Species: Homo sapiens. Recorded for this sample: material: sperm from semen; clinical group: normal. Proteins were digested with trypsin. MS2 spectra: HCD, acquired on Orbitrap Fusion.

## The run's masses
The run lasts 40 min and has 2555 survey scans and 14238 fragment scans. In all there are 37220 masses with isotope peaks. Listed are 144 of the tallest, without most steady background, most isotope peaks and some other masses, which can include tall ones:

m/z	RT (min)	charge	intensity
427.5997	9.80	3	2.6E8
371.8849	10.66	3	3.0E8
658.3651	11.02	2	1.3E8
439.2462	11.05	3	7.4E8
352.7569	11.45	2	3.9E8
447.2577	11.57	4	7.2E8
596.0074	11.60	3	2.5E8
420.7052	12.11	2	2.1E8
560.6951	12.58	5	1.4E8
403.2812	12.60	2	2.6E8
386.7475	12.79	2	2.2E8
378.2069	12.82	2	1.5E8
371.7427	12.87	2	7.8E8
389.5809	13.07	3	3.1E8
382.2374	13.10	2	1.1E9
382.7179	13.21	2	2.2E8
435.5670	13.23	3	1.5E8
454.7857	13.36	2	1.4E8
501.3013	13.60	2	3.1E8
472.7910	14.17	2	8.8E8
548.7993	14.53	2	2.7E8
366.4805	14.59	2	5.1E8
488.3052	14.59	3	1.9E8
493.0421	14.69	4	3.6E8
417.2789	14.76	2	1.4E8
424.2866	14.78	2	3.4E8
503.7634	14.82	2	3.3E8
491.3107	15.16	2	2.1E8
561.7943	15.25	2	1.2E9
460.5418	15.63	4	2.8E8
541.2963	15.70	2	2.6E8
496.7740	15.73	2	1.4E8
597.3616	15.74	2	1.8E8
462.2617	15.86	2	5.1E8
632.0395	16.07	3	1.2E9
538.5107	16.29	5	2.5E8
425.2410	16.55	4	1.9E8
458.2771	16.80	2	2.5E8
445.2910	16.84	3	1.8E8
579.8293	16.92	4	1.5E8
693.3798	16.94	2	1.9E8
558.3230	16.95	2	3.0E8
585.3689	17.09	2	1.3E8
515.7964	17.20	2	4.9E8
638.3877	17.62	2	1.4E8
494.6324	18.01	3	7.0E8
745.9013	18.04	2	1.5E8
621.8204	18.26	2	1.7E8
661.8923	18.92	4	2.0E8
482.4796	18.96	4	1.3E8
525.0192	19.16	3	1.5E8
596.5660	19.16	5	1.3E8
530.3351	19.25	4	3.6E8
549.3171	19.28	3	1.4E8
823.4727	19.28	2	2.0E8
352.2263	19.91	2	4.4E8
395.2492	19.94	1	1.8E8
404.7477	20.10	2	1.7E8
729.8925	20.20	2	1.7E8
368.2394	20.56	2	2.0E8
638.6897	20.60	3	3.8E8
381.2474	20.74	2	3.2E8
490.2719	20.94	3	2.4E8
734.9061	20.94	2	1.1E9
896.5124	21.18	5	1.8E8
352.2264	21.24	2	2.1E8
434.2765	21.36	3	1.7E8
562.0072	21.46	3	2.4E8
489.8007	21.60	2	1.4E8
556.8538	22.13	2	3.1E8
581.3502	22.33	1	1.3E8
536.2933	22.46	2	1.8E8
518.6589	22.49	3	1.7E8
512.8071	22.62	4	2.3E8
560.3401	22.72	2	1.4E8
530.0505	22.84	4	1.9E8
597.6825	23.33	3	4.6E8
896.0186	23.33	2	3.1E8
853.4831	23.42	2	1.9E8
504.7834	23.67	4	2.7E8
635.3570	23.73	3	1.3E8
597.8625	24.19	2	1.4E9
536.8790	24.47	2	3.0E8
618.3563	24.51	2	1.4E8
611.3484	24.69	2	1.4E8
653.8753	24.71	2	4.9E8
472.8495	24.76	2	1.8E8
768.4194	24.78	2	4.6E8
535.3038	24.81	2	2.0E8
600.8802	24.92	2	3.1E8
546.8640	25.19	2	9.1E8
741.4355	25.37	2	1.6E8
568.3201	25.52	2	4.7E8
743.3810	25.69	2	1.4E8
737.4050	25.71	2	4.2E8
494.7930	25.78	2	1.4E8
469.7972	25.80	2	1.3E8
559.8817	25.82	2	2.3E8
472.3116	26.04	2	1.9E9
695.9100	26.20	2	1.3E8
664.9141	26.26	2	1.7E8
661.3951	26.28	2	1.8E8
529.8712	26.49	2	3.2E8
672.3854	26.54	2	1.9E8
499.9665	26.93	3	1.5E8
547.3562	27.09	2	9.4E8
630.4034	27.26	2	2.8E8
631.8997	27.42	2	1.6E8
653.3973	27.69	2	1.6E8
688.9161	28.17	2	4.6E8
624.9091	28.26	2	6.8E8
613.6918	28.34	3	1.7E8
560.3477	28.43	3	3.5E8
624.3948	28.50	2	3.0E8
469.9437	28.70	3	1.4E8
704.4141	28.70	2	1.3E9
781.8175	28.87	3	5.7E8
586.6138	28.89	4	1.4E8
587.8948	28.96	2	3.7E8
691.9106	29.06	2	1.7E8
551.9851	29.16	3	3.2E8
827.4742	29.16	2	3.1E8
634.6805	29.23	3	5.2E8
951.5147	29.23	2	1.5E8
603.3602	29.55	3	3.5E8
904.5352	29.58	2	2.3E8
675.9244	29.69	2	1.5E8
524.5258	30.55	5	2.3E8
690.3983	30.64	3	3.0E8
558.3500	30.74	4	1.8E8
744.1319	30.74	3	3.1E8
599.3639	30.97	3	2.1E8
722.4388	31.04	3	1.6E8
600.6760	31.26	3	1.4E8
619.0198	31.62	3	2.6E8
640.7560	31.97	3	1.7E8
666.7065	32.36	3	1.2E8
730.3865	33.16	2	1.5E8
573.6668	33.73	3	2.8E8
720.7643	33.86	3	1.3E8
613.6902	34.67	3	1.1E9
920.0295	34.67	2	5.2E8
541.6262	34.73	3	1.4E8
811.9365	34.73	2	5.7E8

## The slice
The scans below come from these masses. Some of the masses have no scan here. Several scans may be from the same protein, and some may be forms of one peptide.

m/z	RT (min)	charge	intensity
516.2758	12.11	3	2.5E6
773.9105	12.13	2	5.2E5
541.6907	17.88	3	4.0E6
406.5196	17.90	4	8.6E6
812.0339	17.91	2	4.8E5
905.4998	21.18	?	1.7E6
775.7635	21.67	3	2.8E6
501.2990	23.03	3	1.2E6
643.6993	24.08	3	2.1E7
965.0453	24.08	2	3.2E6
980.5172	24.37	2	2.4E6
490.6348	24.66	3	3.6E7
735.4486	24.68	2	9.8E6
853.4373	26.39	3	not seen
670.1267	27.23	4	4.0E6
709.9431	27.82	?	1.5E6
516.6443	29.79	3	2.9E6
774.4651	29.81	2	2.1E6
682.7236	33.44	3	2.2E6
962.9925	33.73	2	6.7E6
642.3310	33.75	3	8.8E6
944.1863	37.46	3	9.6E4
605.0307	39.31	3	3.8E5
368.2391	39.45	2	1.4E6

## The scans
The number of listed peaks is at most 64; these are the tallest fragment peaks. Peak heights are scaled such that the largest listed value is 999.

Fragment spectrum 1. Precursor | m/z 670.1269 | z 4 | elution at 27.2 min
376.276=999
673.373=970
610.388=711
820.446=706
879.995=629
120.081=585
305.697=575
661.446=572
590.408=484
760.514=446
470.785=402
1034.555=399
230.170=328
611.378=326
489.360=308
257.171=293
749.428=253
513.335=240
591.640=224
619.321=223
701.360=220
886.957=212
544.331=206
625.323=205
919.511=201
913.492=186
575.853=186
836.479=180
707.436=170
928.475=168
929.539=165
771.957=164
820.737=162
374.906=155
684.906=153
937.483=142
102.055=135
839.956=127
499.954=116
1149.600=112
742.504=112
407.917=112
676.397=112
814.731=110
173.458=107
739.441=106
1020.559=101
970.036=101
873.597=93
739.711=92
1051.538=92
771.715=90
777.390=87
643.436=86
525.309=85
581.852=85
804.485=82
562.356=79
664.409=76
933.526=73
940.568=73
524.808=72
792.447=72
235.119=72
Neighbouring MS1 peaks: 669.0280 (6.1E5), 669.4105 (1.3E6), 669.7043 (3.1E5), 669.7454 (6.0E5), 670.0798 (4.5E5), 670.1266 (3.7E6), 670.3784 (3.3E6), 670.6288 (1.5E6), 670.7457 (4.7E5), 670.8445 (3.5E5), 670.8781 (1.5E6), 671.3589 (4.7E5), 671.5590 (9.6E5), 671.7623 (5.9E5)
Identified fragments: 376.276 = y1+ +K[TMT6plex] | 513.335 = y2+ +H | 257.171 = y2++ | 610.388 = y3+ +P | 305.697 = y3++ | 707.436 = y8++ | 771.957 = y9++ +E | 836.479 = y10++ +E | 879.995 = y11++ +S | 544.331 = b3+ +[TMT6plex]-VTN | 673.373 = b4+ +E | 820.446 = b5+ +F | 919.511 = b6+ +V | 839.956 = b11++ | 913.492 = b12++ +F | 970.036 = b13++ +L | 1034.555 = b14++ +E | 792.447 = a5+ | 235.119 = int PH | 562.356 = int GK[TMT6plex]F | 102.055 = imm E | 120.081 = imm F | 230.170 = whole tag
Possible peptides:
1. [TMT6plex]-VTNEFVSEEGK[TMT6plex]FLEPHK[TMT6plex]: 99%

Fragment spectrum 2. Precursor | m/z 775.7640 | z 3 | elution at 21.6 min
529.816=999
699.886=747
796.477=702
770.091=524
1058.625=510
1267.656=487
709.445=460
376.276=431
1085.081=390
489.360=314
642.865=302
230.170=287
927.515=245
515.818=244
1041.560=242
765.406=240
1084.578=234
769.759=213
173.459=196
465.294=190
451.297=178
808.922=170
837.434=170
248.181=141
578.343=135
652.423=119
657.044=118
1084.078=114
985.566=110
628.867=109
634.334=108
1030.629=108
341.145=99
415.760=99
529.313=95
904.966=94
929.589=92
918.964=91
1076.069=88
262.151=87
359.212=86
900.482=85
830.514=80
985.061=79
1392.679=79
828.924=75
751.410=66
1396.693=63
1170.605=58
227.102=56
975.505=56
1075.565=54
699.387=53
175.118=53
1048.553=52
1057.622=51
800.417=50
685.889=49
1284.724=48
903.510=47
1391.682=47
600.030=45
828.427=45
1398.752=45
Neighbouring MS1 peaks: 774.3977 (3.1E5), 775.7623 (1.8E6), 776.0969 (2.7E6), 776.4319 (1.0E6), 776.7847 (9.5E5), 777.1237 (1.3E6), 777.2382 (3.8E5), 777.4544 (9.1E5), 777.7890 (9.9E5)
Identified fragments: 376.276 = y1+ +K[TMT6plex] | 489.360 = y2+ +I | 652.423 = y3+ +Y | 709.445 = y4+ +G | 796.477 = y5+ +S | 927.515 = y6+ +M | 1041.560 = y7+ +N | 1170.605 = y8+ +E | 1267.656 = y9+ +P | 634.334 = y9++ | 1396.693 = y10+ +E | 359.212 = b1+ +[TMT6plex]-E | 830.514 = b3+ +K[TMT6plex]N | 415.760 = b3++ | 929.589 = b4+ +V | 465.294 = b4++ | 1058.625 = b5+ +E | 529.816 = b5++ | 578.343 = b6++ +P | 1284.724 = b7+ +E | 642.865 = b7++ | 1398.752 = b8+ +N | 699.886 = b8++ | 765.406 = b9++ +M | 808.922 = b10++ +S | 837.434 = b11++ +G | 918.964 = b12++ +Y | 975.505 = b13++ +I | 828.427 = b11-H2O++ | 828.924 = b11-NH3++ | 1030.629 = a5+ | 769.759 = parent-H2O+++ | 770.091 = parent-NH3+++ | 227.102 = int EP | 341.145 = int PEN | 230.170 = whole tag
Possible peptides:
1. [TMT6plex]-EK[TMT6plex]NVEPENMSGYIK[TMT6plex]: 99%

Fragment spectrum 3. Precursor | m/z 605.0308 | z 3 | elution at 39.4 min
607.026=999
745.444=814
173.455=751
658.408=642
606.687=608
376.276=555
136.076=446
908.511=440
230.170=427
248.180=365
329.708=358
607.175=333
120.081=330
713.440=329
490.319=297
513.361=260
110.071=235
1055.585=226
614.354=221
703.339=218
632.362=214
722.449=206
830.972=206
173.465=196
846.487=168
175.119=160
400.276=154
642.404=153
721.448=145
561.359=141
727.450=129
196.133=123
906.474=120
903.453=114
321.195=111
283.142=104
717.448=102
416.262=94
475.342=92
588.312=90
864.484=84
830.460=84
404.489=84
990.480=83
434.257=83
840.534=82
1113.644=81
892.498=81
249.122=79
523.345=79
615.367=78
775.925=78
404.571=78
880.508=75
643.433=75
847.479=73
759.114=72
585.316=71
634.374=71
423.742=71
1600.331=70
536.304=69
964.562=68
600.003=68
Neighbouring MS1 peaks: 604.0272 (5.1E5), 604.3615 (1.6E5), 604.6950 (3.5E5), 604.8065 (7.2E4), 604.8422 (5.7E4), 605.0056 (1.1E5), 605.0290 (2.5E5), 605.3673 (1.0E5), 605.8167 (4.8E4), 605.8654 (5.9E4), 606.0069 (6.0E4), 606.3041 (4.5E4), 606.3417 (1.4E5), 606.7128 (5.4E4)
Identified fragments: none made
Possible peptides: not identified

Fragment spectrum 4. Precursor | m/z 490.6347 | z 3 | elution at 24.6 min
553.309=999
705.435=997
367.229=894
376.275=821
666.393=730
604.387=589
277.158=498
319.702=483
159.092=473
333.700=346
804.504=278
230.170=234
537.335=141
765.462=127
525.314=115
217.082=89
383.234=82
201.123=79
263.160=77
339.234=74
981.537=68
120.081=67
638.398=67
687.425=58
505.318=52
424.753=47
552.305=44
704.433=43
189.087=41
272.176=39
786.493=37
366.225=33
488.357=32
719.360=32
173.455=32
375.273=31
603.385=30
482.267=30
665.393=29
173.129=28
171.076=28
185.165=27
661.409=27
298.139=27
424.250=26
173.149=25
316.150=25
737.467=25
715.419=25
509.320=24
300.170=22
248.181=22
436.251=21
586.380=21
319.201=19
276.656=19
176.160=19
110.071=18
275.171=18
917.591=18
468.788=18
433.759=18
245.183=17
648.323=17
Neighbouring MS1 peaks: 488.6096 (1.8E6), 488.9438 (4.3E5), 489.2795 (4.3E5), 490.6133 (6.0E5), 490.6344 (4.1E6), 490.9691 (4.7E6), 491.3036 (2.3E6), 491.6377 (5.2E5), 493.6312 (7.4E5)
Identified fragments: 376.275 = y1+ +K[TMT6plex] | 245.183 = y2++ +I | 604.387 = y3+ +D | 705.435 = y4+ +T | 804.504 = y5+ +V | 917.591 = y6+ +L | 367.229 = b1+ +[TMT6plex]-H | 553.309 = b2+ +W | 277.158 = b2++ | 666.393 = b3+ +L | 333.700 = b3++ | 765.462 = b4+ +V | 383.234 = b4++ | 433.759 = b5++ +T | 981.537 = b6+ +D | 586.380 = y3-H2O+ | 687.425 = y4-H2O+ | 786.493 = y5-H2O+ | 424.753 = b5-H2O++ | 482.267 = b6-H2O++ | 339.234 = a1+ | 525.314 = a2+ | 638.398 = a3+ | 737.467 = a4+ | 173.129 = int VT-CO | 189.087 = int TD-CO | 201.123 = int VT | 217.082 = int TD | 272.176 = int WL-CO | 298.139 = int VTD-H2O | 300.170 = int WL | 316.150 = int VTD | 110.071 = imm H | 159.092 = imm W | 230.170 = whole tag
Possible peptides:
1. [TMT6plex]-HWLVTDIK[TMT6plex]: 99%

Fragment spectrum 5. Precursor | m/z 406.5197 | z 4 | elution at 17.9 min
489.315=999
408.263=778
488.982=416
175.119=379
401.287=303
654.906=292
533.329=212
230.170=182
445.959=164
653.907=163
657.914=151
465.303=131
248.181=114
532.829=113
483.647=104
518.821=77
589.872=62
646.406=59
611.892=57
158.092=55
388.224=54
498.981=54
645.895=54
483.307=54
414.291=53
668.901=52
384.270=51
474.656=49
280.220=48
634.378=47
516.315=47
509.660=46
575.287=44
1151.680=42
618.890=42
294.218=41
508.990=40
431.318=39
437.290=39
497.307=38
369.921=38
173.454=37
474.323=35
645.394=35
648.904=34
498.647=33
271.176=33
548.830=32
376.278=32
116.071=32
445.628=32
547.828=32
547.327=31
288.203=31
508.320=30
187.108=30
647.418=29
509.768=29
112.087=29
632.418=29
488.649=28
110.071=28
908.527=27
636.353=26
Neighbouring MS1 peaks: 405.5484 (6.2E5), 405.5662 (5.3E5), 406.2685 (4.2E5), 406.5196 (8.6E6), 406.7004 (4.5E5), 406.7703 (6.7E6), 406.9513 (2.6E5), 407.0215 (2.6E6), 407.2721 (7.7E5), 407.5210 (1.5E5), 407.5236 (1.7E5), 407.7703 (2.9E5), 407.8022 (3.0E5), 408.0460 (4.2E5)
Identified fragments: 175.119 = y1+ +R | 288.203 = y2+ +I | 401.287 = y3+ +I | 516.315 = y4+ +D | 437.290 = y5++ +K[TMT6plex] | 518.821 = y6++ +Y | 294.218 = b1++ +[TMT6plex]-K[TMT6plex] | 369.921 = b3+++ +YK[TMT6plex] | 611.892 = b4++ +D | 408.263 = b4+++ | 445.959 = b5+++ +I | 158.092 = y1-NH3+ | 271.176 = y2-NH3+ | 636.353 = int YK[TMT6plex]D | 112.087 = imm R-NH3 | 230.170 = whole tag
Possible peptides:
1. [TMT6plex]-K[TMT6plex]YK[TMT6plex]DIIR: 99%

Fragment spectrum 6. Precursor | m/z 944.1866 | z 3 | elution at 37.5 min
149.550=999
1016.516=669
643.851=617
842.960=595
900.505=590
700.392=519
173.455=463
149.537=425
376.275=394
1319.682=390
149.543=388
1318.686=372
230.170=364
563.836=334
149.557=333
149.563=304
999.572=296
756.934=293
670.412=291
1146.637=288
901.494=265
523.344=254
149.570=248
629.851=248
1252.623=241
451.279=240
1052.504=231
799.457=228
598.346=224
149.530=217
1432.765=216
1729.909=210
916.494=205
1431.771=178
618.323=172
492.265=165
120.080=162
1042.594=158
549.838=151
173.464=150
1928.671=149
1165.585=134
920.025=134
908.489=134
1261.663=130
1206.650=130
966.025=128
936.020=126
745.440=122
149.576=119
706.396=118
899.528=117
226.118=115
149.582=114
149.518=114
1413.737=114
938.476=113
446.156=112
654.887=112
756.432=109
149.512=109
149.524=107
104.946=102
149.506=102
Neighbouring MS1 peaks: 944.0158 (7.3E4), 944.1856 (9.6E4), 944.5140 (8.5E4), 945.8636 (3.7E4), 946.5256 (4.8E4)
Identified fragments: 376.275 = y1+ +K[TMT6plex] | 523.344 = y2+ +F | 670.412 = y3+ +F | 799.457 = y4+ +E | 900.505 = y5+ +T | 999.572 = y6+ +V | 1146.637 = y7+ +F | 1261.663 = y8+ +D | 1318.686 = y9+ +G | 1431.771 = y10+ +L | 451.279 = b4++ | 563.836 = b6++ +PQ | 643.851 = b7++ +C[Carbamidomethyl] | 700.392 = b8++ +L | 756.934 = b9++ +L | 842.960 = b11++ +GD | 916.494 = b12++ +F | 966.025 = b13++ +V | 120.080 = imm F | 230.170 = whole tag | 1319.682 = y9+ iso1 | 1432.765 = y10+ iso1
Possible peptides:
1. [TMT6plex]-K[TMT6plex]AENPQC[Carbamidomethyl]LLGDFVTEFFK[TMT6plex]: 99%

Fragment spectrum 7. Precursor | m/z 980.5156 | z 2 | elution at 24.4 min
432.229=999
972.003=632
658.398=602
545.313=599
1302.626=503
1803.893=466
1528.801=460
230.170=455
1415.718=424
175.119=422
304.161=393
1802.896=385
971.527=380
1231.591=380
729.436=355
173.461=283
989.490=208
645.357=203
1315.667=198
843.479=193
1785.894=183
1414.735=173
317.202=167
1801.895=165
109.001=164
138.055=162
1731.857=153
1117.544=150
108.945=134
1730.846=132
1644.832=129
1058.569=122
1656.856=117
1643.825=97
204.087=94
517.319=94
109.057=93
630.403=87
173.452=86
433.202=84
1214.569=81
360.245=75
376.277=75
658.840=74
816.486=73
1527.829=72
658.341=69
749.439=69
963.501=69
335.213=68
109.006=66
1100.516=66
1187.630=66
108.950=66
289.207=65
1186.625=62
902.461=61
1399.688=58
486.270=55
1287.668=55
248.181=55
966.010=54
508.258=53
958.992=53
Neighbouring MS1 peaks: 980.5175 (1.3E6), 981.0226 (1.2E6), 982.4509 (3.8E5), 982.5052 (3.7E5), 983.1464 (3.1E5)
Identified fragments: 175.119 = y1+ +R | 304.161 = y2+ +E | 433.202 = y3+ +E | 645.357 = y5+ +VL | 902.461 = y7+ +QE | 989.490 = y8+ +S | 1117.544 = y9+ +Q | 1231.591 = y10+ +N | 1302.626 = y11+ +A | 1415.718 = y12+ +L | 1528.801 = y13+ +L | 1643.825 = y14+ +D | 317.202 = b1+ +[TMT6plex]-S | 432.229 = b2+ +D | 545.313 = b3+ +L | 658.398 = b4+ +L | 729.436 = b5+ +A | 843.479 = b6+ +N | 971.527 = b7+ +Q | 1058.569 = b8+ +S | 1186.625 = b9+ +Q | 1315.667 = b10+ +E | 1414.735 = b11+ +V | 1527.829 = b12+ +L | 1656.856 = b13+ +E | 1785.894 = b14+ +E | 1100.516 = y9-NH3+ | 1214.569 = y10-NH3+ | 289.207 = a1+ | 517.319 = a3+ | 630.403 = a4+ | 1287.668 = a10+ | 972.003 = parent-NH3++ | 230.170 = whole tag | 1187.630 = b9+ iso1 | 1644.832 = y14+ iso1
Possible peptides:
1. [TMT6plex]-SDLLANQSQEVLEER: 99%

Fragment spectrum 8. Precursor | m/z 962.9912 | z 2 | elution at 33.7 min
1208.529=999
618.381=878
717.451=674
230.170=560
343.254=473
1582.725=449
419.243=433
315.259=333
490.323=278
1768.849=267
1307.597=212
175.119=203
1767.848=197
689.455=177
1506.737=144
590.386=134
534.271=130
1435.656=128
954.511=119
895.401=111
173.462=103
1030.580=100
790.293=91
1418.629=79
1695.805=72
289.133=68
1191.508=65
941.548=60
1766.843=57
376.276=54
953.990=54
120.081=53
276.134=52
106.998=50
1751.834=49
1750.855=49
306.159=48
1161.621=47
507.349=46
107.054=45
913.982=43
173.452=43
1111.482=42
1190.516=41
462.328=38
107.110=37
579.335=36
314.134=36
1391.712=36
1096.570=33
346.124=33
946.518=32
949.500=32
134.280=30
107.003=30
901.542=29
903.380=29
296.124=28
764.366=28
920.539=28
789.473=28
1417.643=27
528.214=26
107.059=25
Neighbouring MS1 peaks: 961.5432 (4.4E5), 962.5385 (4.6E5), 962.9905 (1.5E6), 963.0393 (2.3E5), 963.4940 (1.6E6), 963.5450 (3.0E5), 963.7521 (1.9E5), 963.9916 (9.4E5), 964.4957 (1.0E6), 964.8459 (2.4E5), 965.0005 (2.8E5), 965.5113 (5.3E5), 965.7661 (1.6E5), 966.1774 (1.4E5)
Identified fragments: 175.119 = y1+ +R | 306.159 = y2+ +M | 419.243 = y3+ +I | 534.271 = y4+ +D | 764.366 = y6+ +TE | 895.401 = y7+ +M | 1111.482 = y9+ +SE | 1208.529 = y10+ +P | 1307.597 = y11+ +V | 1435.656 = y12+ +Q | 1582.725 = y13+ +F | 343.254 = b1+ +[TMT6plex]-I | 490.323 = b2+ +F | 618.381 = b3+ +Q | 717.451 = b4+ +V | 901.542 = b6+ +PS | 1030.580 = b7+ +E | 1161.621 = b8+ +M | 1391.712 = b10+ +TE | 1506.737 = b11+ +D | 1750.855 = b13+ +IM | 289.133 = y2-NH3+ | 1190.516 = y10-H2O+ | 1191.508 = y10-NH3+ | 1417.643 = y12-H2O+ | 1418.629 = y12-NH3+ | 315.259 = a1+ | 462.328 = a2+ | 590.386 = a3+ | 689.455 = a4+ | 953.990 = parent-H2O++ | 276.134 = int FQ | 296.124 = int PSE-H2O | 314.134 = int PSE | 346.124 = int TED | 120.081 = imm F | 230.170 = whole tag
Possible peptides:
1. [TMT6plex]-IFQVPSEMTEDIMR: 99%

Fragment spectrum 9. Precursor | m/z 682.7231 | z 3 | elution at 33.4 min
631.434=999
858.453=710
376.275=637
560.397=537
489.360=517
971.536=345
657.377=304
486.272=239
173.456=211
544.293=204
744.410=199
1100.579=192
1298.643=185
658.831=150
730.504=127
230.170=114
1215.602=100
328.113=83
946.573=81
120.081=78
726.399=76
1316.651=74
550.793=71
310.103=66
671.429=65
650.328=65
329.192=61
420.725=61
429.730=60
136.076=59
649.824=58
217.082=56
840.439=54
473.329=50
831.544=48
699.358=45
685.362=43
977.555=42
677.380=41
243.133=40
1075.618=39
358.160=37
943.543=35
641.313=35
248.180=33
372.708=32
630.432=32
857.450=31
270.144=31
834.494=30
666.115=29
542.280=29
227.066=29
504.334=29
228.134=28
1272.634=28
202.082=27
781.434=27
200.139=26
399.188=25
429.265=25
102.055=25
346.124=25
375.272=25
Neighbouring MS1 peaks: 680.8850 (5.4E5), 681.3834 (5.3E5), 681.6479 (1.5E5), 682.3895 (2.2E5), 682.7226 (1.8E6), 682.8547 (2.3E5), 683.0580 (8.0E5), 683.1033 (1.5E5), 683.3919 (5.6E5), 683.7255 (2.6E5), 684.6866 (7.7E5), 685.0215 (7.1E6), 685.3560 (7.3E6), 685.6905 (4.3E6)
Identified fragments: 376.275 = y1+ +K[TMT6plex] | 489.360 = y2+ +L | 560.397 = y3+ +A | 631.434 = y4+ +A | 730.504 = y5+ +V | 831.544 = y6+ +T | 946.573 = y7+ +N[Deamidated] | 1075.618 = y8+ +E | 429.265 = b2+ +[TMT6plex]-AQ | 544.293 = b3+ +D | 657.377 = b4+ +L | 744.410 = b5+ +S | 858.453 = b6+ +N | 971.536 = b7+ +L | 1100.579 = b8+ +E | 1215.602 = b9+ +N[Deamidated] | 1316.651 = b10+ +T | 726.399 = b5-H2O+ | 840.439 = b6-H2O+ | 1298.643 = b10-H2O+ | 943.543 = a7+ | 200.139 = int NL-CO | 202.082 = int SN | 217.082 = int N[Deamidated]T | 228.134 = int NL | 243.133 = int LE | 328.113 = int EN[Deamidated]T-H2O | 346.124 = int EN[Deamidated]T | 358.160 = int LEN[Deamidated] | 102.055 = imm E | 230.170 = whole tag
Possible peptides:
1. [TMT6plex]-AQDLSNLEN[Deamidated]TVAALK[TMT6plex]: 99%

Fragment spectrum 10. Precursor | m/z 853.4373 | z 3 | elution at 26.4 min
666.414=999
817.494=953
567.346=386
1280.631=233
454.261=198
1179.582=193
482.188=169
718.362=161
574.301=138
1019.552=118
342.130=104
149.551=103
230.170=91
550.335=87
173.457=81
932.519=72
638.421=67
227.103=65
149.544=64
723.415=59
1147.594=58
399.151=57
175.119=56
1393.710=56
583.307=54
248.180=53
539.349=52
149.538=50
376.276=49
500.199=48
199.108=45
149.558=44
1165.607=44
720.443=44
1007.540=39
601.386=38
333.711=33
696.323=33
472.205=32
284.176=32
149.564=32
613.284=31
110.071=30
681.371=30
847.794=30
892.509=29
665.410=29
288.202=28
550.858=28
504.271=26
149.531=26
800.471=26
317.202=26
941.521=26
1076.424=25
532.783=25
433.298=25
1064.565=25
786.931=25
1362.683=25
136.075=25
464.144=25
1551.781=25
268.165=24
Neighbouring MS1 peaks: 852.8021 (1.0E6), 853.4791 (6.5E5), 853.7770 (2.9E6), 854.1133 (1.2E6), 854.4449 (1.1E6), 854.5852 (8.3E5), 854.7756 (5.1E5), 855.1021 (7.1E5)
Identified fragments: none made
Possible peptides: no peptide assigned

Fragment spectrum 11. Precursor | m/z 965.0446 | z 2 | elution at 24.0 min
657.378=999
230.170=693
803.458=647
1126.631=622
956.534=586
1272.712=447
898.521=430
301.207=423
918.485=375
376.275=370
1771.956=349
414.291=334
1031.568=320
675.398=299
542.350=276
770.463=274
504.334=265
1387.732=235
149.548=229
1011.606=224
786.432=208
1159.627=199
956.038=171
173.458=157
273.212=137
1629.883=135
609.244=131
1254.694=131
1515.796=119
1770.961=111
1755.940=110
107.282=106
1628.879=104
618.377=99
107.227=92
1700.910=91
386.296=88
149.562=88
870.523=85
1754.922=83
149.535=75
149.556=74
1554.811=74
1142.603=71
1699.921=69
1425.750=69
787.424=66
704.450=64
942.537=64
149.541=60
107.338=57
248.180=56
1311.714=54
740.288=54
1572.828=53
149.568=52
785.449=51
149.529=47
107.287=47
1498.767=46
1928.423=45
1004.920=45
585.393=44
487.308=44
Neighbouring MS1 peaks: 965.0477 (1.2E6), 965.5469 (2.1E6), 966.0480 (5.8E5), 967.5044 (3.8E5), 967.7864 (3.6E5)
Identified fragments: 376.275 = y1+ +K[TMT6plex] | 504.334 = y2+ +Q | 618.377 = y3+ +N | 675.398 = y4+ +G | 803.458 = y5+ +Q | 918.485 = y6+ +D | 1031.568 = y7+ +L | 1159.627 = y8+ +Q | 1272.712 = y9+ +L | 1387.732 = y10+ +D | 1515.796 = y11+ +Q | 1628.879 = y12+ +L | 301.207 = b1+ +[TMT6plex]-A | 414.291 = b2+ +L | 542.350 = b3+ +Q | 657.378 = b4+ +D | 770.463 = b5+ +L | 898.521 = b6+ +Q | 1011.606 = b7+ +L | 1126.631 = b8+ +D | 1254.694 = b9+ +Q | 1311.714 = b10+ +G | 1425.750 = b11+ +N | 487.308 = y2-NH3+ | 786.432 = y5-NH3+ | 1142.603 = y8-NH3+ | 1498.767 = y11-NH3+ | 273.212 = a1+ | 386.296 = a2+ | 870.523 = a6+ | 956.038 = parent-H2O++ | 956.534 = parent-NH3++ | 230.170 = whole tag | 1629.883 = y12+ iso1
Possible peptides:
1. [TMT6plex]-ALQDLQLDQGNQK[TMT6plex]: 99%

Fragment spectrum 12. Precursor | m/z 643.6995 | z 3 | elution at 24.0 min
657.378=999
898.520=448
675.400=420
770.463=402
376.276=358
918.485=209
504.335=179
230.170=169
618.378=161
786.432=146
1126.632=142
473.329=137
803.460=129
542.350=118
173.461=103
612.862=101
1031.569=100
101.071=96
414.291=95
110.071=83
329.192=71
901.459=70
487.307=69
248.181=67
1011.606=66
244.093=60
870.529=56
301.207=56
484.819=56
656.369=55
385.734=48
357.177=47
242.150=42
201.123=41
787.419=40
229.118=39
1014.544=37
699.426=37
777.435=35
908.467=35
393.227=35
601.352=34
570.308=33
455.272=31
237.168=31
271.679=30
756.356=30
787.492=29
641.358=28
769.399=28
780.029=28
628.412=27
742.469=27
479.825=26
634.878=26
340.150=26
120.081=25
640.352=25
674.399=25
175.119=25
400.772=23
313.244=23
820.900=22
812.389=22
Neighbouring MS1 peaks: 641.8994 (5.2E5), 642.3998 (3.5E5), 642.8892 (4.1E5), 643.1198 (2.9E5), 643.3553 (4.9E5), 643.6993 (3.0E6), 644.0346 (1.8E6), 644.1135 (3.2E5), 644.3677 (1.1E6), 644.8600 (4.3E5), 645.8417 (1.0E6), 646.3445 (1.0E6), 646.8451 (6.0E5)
The same neutral mass as scan 11, in a different charge state and at about the same time. The peaks in common include that scan's b8+, y1+, y2+, y3+, y4+, y5+, y6+ and y7+.
Identified fragments: 376.276 = y1+ +K[TMT6plex] | 504.335 = y2+ +Q | 618.378 = y3+ +N | 675.400 = y4+ +G | 803.460 = y5+ +Q | 918.485 = y6+ +D | 1031.569 = y7+ +L | 301.207 = b1+ +[TMT6plex]-A | 414.291 = b2+ +L | 542.350 = b3+ +Q | 657.378 = b4+ +D | 770.463 = b5+ +L | 898.520 = b6+ +Q | 1011.606 = b7+ +L | 1126.632 = b8+ +D | 487.307 = y2-NH3+ | 601.352 = y3-NH3+ | 786.432 = y5-NH3+ | 901.459 = y6-NH3+ | 1014.544 = y7-NH3+ | 640.352 = b4-NH3+ | 742.469 = a5+ | 870.529 = a6+ | 201.123 = int DL-CO | 229.118 = int DL | 242.150 = int LQ | 244.093 = int QD | 357.177 = int LQD | 101.071 = imm Q | 230.170 = whole tag
Possible peptides:
1. [TMT6plex]-ALQDLQLDQGNQK[TMT6plex]: 99%

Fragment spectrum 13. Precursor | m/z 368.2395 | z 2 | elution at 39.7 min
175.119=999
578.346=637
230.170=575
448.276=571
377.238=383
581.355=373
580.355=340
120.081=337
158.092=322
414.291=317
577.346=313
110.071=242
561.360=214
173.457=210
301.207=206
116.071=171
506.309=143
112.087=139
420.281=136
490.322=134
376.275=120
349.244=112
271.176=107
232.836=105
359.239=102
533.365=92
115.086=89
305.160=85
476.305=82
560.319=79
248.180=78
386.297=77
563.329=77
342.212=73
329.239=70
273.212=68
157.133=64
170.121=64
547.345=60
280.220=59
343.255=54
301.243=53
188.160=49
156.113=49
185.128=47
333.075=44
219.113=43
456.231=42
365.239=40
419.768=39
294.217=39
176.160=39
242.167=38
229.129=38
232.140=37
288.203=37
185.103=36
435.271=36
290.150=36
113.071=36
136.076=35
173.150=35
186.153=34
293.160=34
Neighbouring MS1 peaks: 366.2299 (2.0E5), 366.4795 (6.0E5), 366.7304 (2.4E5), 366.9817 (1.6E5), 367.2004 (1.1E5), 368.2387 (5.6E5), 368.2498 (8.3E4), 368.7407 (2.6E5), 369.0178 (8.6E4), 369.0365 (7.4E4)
Identified fragments: none made
Possible peptides: unknown

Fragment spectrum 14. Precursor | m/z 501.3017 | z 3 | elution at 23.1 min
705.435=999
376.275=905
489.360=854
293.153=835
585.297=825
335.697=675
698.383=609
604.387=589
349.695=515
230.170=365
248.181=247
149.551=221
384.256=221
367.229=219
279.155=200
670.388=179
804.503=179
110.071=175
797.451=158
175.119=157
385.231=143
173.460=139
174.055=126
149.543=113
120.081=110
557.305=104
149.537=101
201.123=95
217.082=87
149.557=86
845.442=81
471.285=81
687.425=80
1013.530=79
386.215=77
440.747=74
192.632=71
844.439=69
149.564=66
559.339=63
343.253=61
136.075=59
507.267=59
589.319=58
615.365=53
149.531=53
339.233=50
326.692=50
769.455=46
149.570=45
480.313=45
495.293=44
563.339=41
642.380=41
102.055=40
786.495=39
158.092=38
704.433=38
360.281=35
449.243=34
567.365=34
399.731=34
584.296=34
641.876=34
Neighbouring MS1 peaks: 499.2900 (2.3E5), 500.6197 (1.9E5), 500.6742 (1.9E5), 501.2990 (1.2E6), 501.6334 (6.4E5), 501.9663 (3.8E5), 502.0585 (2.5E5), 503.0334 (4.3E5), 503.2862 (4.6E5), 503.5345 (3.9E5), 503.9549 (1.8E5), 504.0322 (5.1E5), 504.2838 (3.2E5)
Relative to scan 4, this peptide measures about 32.00 Da heavier. Recurring here: that scan's b1+, y1+, y3+, y4+ and y5+. Moved by the same mass, divided by the ion's charge: that scan's b2+ to 585.297, b2++ to 293.153, b3+ to 698.383, b3++ to 349.695, b4+ to 797.451.
Identified fragments: 376.275 = y1+ +K[TMT6plex] | 489.360 = y2+ +I | 604.387 = y3+ +D | 705.435 = y4+ +T | 804.503 = y5+ +V | 367.229 = b1+ +[TMT6plex]-H | 585.297 = b2+ +W[Dioxidation] | 293.153 = b2++ | 698.383 = b3+ +L | 349.695 = b3++ | 797.451 = b4+ +V | 1013.530 = b6+ +TD | 507.267 = b6++ | 687.425 = y4-H2O+ | 786.495 = y5-H2O+ | 440.747 = b5-H2O++ | 339.233 = a1+ | 557.305 = a2+ | 670.388 = a3+ | 769.455 = a4+ | 495.293 = parent-H2O+++ | 201.123 = int VT | 217.082 = int TD | 110.071 = imm H | 230.170 = whole tag
Possible peptides:
1. [TMT6plex]-HW[Dioxidation]LVTDIK[TMT6plex]: 90%

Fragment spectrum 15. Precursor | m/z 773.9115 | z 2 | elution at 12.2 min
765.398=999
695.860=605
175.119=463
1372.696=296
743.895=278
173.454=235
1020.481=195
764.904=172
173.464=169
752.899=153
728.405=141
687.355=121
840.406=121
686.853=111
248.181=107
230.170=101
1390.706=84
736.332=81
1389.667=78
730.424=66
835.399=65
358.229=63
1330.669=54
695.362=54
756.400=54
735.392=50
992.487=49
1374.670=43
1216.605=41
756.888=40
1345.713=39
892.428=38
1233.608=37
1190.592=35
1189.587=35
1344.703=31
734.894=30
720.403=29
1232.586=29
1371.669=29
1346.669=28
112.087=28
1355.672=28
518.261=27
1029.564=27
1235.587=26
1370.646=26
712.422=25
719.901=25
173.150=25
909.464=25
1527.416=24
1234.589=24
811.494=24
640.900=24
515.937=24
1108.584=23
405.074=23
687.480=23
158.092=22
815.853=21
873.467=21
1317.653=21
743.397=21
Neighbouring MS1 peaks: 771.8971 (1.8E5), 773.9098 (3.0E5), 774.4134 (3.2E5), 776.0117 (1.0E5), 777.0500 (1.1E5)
Identified fragments: 175.119 = y1+ +R | 712.422 = y6+ | 811.494 = y7+ +V | 1029.564 = y9+ +SM | 1189.587 = y10+ +C[Carbamidomethyl] | 358.229 = b1+ +[TMT6plex]-Q | 518.261 = b2+ +C[Carbamidomethyl] | 736.332 = b4+ +SM | 835.399 = b5+ +V | 892.428 = b6+ +G | 1020.481 = b7+ +Q | 1216.605 = b9+ +PV | 1372.696 = b10+ +R | 686.853 = b10++ | 158.092 = y1-NH3+ | 1355.672 = b10-NH3+ | 992.487 = a7+ | 1344.703 = a10+ | 764.904 = parent-H2O++ | 765.398 = parent-NH3++ | 112.087 = imm R-NH3 | 230.170 = whole tag | 687.355 = b10++ iso1 | 1190.592 = y10+ iso1 | 1345.713 = a10+ iso1
Possible peptides:
1. [TMT6plex]-QC[Carbamidomethyl]SMVGQPVRR: 99%

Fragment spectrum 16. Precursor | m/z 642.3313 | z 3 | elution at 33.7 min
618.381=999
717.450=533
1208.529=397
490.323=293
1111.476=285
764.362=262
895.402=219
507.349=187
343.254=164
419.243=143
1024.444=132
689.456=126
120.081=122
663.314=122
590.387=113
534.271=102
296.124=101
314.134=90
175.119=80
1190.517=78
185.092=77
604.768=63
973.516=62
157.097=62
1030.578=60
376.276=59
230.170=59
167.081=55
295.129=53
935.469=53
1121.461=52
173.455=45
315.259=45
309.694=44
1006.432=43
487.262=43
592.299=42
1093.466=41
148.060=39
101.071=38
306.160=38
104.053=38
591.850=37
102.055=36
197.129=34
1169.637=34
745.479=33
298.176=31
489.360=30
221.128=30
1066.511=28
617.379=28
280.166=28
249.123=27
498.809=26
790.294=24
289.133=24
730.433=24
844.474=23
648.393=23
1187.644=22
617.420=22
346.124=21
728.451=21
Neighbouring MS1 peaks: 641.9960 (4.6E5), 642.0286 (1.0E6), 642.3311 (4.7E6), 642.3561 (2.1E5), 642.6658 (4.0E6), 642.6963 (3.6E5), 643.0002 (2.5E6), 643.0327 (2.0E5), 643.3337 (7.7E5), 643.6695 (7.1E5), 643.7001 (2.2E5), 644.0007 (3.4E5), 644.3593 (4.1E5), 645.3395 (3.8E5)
Same neutral mass as scan 8, at another charge and at about the same time. Shared peaks include that scan's y1+, y2+, y3+, y4+, y6+, y7+, y9+ and y10+.
Identified fragments: 175.119 = y1+ +R | 306.160 = y2+ +M | 419.243 = y3+ +I | 534.271 = y4+ +D | 663.314 = y5+ +E | 764.362 = y6+ +T | 895.402 = y7+ +M | 1024.444 = y8+ +E | 1111.476 = y9+ +S | 1208.529 = y10+ +P | 604.768 = y10++ | 343.254 = b1+ +[TMT6plex]-I | 490.323 = b2+ +F | 618.381 = b3+ +Q | 717.450 = b4+ +V | 1030.578 = b7+ +PSE | 289.133 = y2-NH3+ | 1006.432 = y8-H2O+ | 1093.466 = y9-H2O+ | 1190.517 = y10-H2O+ | 315.259 = a1+ | 590.387 = a3+ | 689.456 = a4+ | 157.097 = int PS-CO | 167.081 = int PS-H2O | 185.092 = int PS | 197.129 = int VP | 296.124 = int PSE-H2O | 314.134 = int PSE | 346.124 = int TED | 101.071 = imm Q | 102.055 = imm E | 104.053 = imm M | 120.081 = imm F | 230.170 = whole tag
Possible peptides:
1. [TMT6plex]-IFQVPSEMTEDIMR: 99%

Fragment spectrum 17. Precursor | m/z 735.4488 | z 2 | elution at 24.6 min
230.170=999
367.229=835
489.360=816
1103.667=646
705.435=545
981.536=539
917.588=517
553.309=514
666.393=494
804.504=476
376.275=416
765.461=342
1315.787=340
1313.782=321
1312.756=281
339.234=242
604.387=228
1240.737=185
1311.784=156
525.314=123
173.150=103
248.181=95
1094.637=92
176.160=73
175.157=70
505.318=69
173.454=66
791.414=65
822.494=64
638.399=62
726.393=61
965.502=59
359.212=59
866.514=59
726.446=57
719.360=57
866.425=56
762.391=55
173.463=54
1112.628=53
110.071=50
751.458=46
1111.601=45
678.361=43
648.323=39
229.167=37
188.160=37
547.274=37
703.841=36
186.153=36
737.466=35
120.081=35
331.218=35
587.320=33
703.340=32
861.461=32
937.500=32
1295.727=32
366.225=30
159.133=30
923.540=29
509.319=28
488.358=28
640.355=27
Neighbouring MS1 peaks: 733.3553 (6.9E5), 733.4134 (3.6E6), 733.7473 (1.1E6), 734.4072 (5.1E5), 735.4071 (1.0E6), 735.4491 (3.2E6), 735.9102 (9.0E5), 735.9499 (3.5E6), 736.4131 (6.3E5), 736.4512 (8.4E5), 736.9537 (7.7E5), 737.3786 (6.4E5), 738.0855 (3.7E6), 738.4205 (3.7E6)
Same neutral mass as scan 4, in a different charge state and at about the same time. The peaks in common include that scan's b3+, b4+, b6+, y1+, y3+, y4+, y5+ and y6+.
Identified fragments: 376.275 = y1+ +K[TMT6plex] | 489.360 = y2+ +I | 604.387 = y3+ +D | 705.435 = y4+ +T | 804.504 = y5+ +V | 917.588 = y6+ +L | 1103.667 = y7+ +W | 367.229 = b1+ +[TMT6plex]-H | 553.309 = b2+ +W | 666.393 = b3+ +L | 765.461 = b4+ +V | 866.514 = b5+ +T | 981.536 = b6+ +D | 339.234 = a1+ | 525.314 = a2+ | 638.399 = a3+ | 737.466 = a4+ | 726.446 = parent-H2O++ | 110.071 = imm H | 230.170 = whole tag
Possible peptides:
1. [TMT6plex]-HWLVTDIK[TMT6plex]: 99%

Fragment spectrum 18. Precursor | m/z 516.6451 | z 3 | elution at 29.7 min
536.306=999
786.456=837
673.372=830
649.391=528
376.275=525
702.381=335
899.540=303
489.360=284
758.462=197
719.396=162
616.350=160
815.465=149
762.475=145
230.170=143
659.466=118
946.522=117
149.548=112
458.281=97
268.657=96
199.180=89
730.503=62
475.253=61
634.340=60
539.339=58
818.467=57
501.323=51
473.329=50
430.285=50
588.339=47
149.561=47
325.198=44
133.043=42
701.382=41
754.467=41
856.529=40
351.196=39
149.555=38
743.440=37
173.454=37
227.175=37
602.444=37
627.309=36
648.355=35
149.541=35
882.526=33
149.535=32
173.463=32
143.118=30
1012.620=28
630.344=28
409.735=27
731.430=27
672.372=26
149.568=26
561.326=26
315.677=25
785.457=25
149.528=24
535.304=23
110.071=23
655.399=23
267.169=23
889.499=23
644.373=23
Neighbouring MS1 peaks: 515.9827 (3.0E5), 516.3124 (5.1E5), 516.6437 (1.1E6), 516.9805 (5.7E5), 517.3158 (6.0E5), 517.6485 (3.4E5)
Identified fragments: 376.275 = y1+ +K[TMT6plex] | 536.306 = y2+ +C[Carbamidomethyl] | 268.657 = y2++ | 649.391 = y3+ +L | 325.198 = y3++ | 762.475 = y4+ +L | 430.285 = b2+ +[TMT6plex]-SL | 501.323 = b3+ +A | 616.350 = b4+ +D | 673.372 = b5+ +G | 786.456 = b6+ +I | 899.540 = b7+ +L | 1012.620 = b8+ +L | 458.281 = y6-NH3++ | 473.329 = a3+ | 758.462 = a6+ | 199.180 = int IL-CO | 227.175 = int IL | 133.043 = imm C(cam) | 230.170 = whole tag
Possible peptides:
1. [TMT6plex]-SLADGILLC[Carbamidomethyl]K[TMT6plex]: 99%

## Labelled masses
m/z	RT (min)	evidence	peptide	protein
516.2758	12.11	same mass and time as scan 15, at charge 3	[TMT6plex]-QC[Carbamidomethyl]SMVGQPVRR	MUC6
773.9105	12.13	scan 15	[TMT6plex]-QC[Carbamidomethyl]SMVGQPVRR	MUC6
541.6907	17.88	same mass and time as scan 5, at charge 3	[TMT6plex]-K[TMT6plex]YK[TMT6plex]DIIR	PEA15
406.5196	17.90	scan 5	[TMT6plex]-K[TMT6plex]YK[TMT6plex]DIIR	PEA15
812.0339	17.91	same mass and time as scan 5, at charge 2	[TMT6plex]-K[TMT6plex]YK[TMT6plex]DIIR	PEA15
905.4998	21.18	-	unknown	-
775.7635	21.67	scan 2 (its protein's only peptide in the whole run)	[TMT6plex]-EK[TMT6plex]NVEPENMSGYIK[TMT6plex]	CFAP100 (rests on one peptide)
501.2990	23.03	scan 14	[TMT6plex]-HW[Dioxidation]LVTDIK[TMT6plex]	PEBP4
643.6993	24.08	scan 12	[TMT6plex]-ALQDLQLDQGNQK[TMT6plex]	LZTFL1
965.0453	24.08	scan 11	[TMT6plex]-ALQDLQLDQGNQK[TMT6plex]	LZTFL1
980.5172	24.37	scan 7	[TMT6plex]-SDLLANQSQEVLEER	SPATA19
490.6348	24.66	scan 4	[TMT6plex]-HWLVTDIK[TMT6plex]	PEBP4
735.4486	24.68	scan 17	[TMT6plex]-HWLVTDIK[TMT6plex]	PEBP4
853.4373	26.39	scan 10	unknown	-
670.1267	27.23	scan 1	[TMT6plex]-VTNEFVSEEGK[TMT6plex]FLEPHK[TMT6plex]	MUC6
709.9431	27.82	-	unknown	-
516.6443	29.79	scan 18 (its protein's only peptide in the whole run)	[TMT6plex]-SLADGILLC[Carbamidomethyl]K[TMT6plex]	PLS1 (rests on one peptide)
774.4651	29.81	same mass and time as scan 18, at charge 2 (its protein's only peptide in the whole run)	[TMT6plex]-SLADGILLC[Carbamidomethyl]K[TMT6plex]	PLS1 (rests on one peptide)
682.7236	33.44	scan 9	[TMT6plex]-AQDLSNLEN[Deamidated]TVAALK[TMT6plex]	LZTFL1
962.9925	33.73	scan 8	[TMT6plex]-IFQVPSEMTEDIMR	SPATA19
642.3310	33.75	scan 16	[TMT6plex]-IFQVPSEMTEDIMR	SPATA19
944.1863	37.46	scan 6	[TMT6plex]-K[TMT6plex]AENPQC[Carbamidomethyl]LLGDFVTEFFK[TMT6plex]	RAB3GAP1
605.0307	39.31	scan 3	unknown	-
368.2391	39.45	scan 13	unknown	-

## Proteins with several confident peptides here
- Scans 1 and 15: 2 peptides of Mucin-6 (MUC6, Q6W4X9). These scans cover residues 183-199 and 280-290 of its 2439 residues.
- Scans 7, 8 and 16: 2 peptides of Spermatogenesis-associated protein 19, mitochondrial (SPATA19, Q7Z5L4). These scans cover residues 97-111 and 124-137 of its 167 residues.
- Scans 9, 11 and 12: 2 peptides of Leucine zipper transcription factor-like protein 1 (LZTFL1, Q9NQ48). These scans cover residues 188-200 and 205-219 of its 299 residues.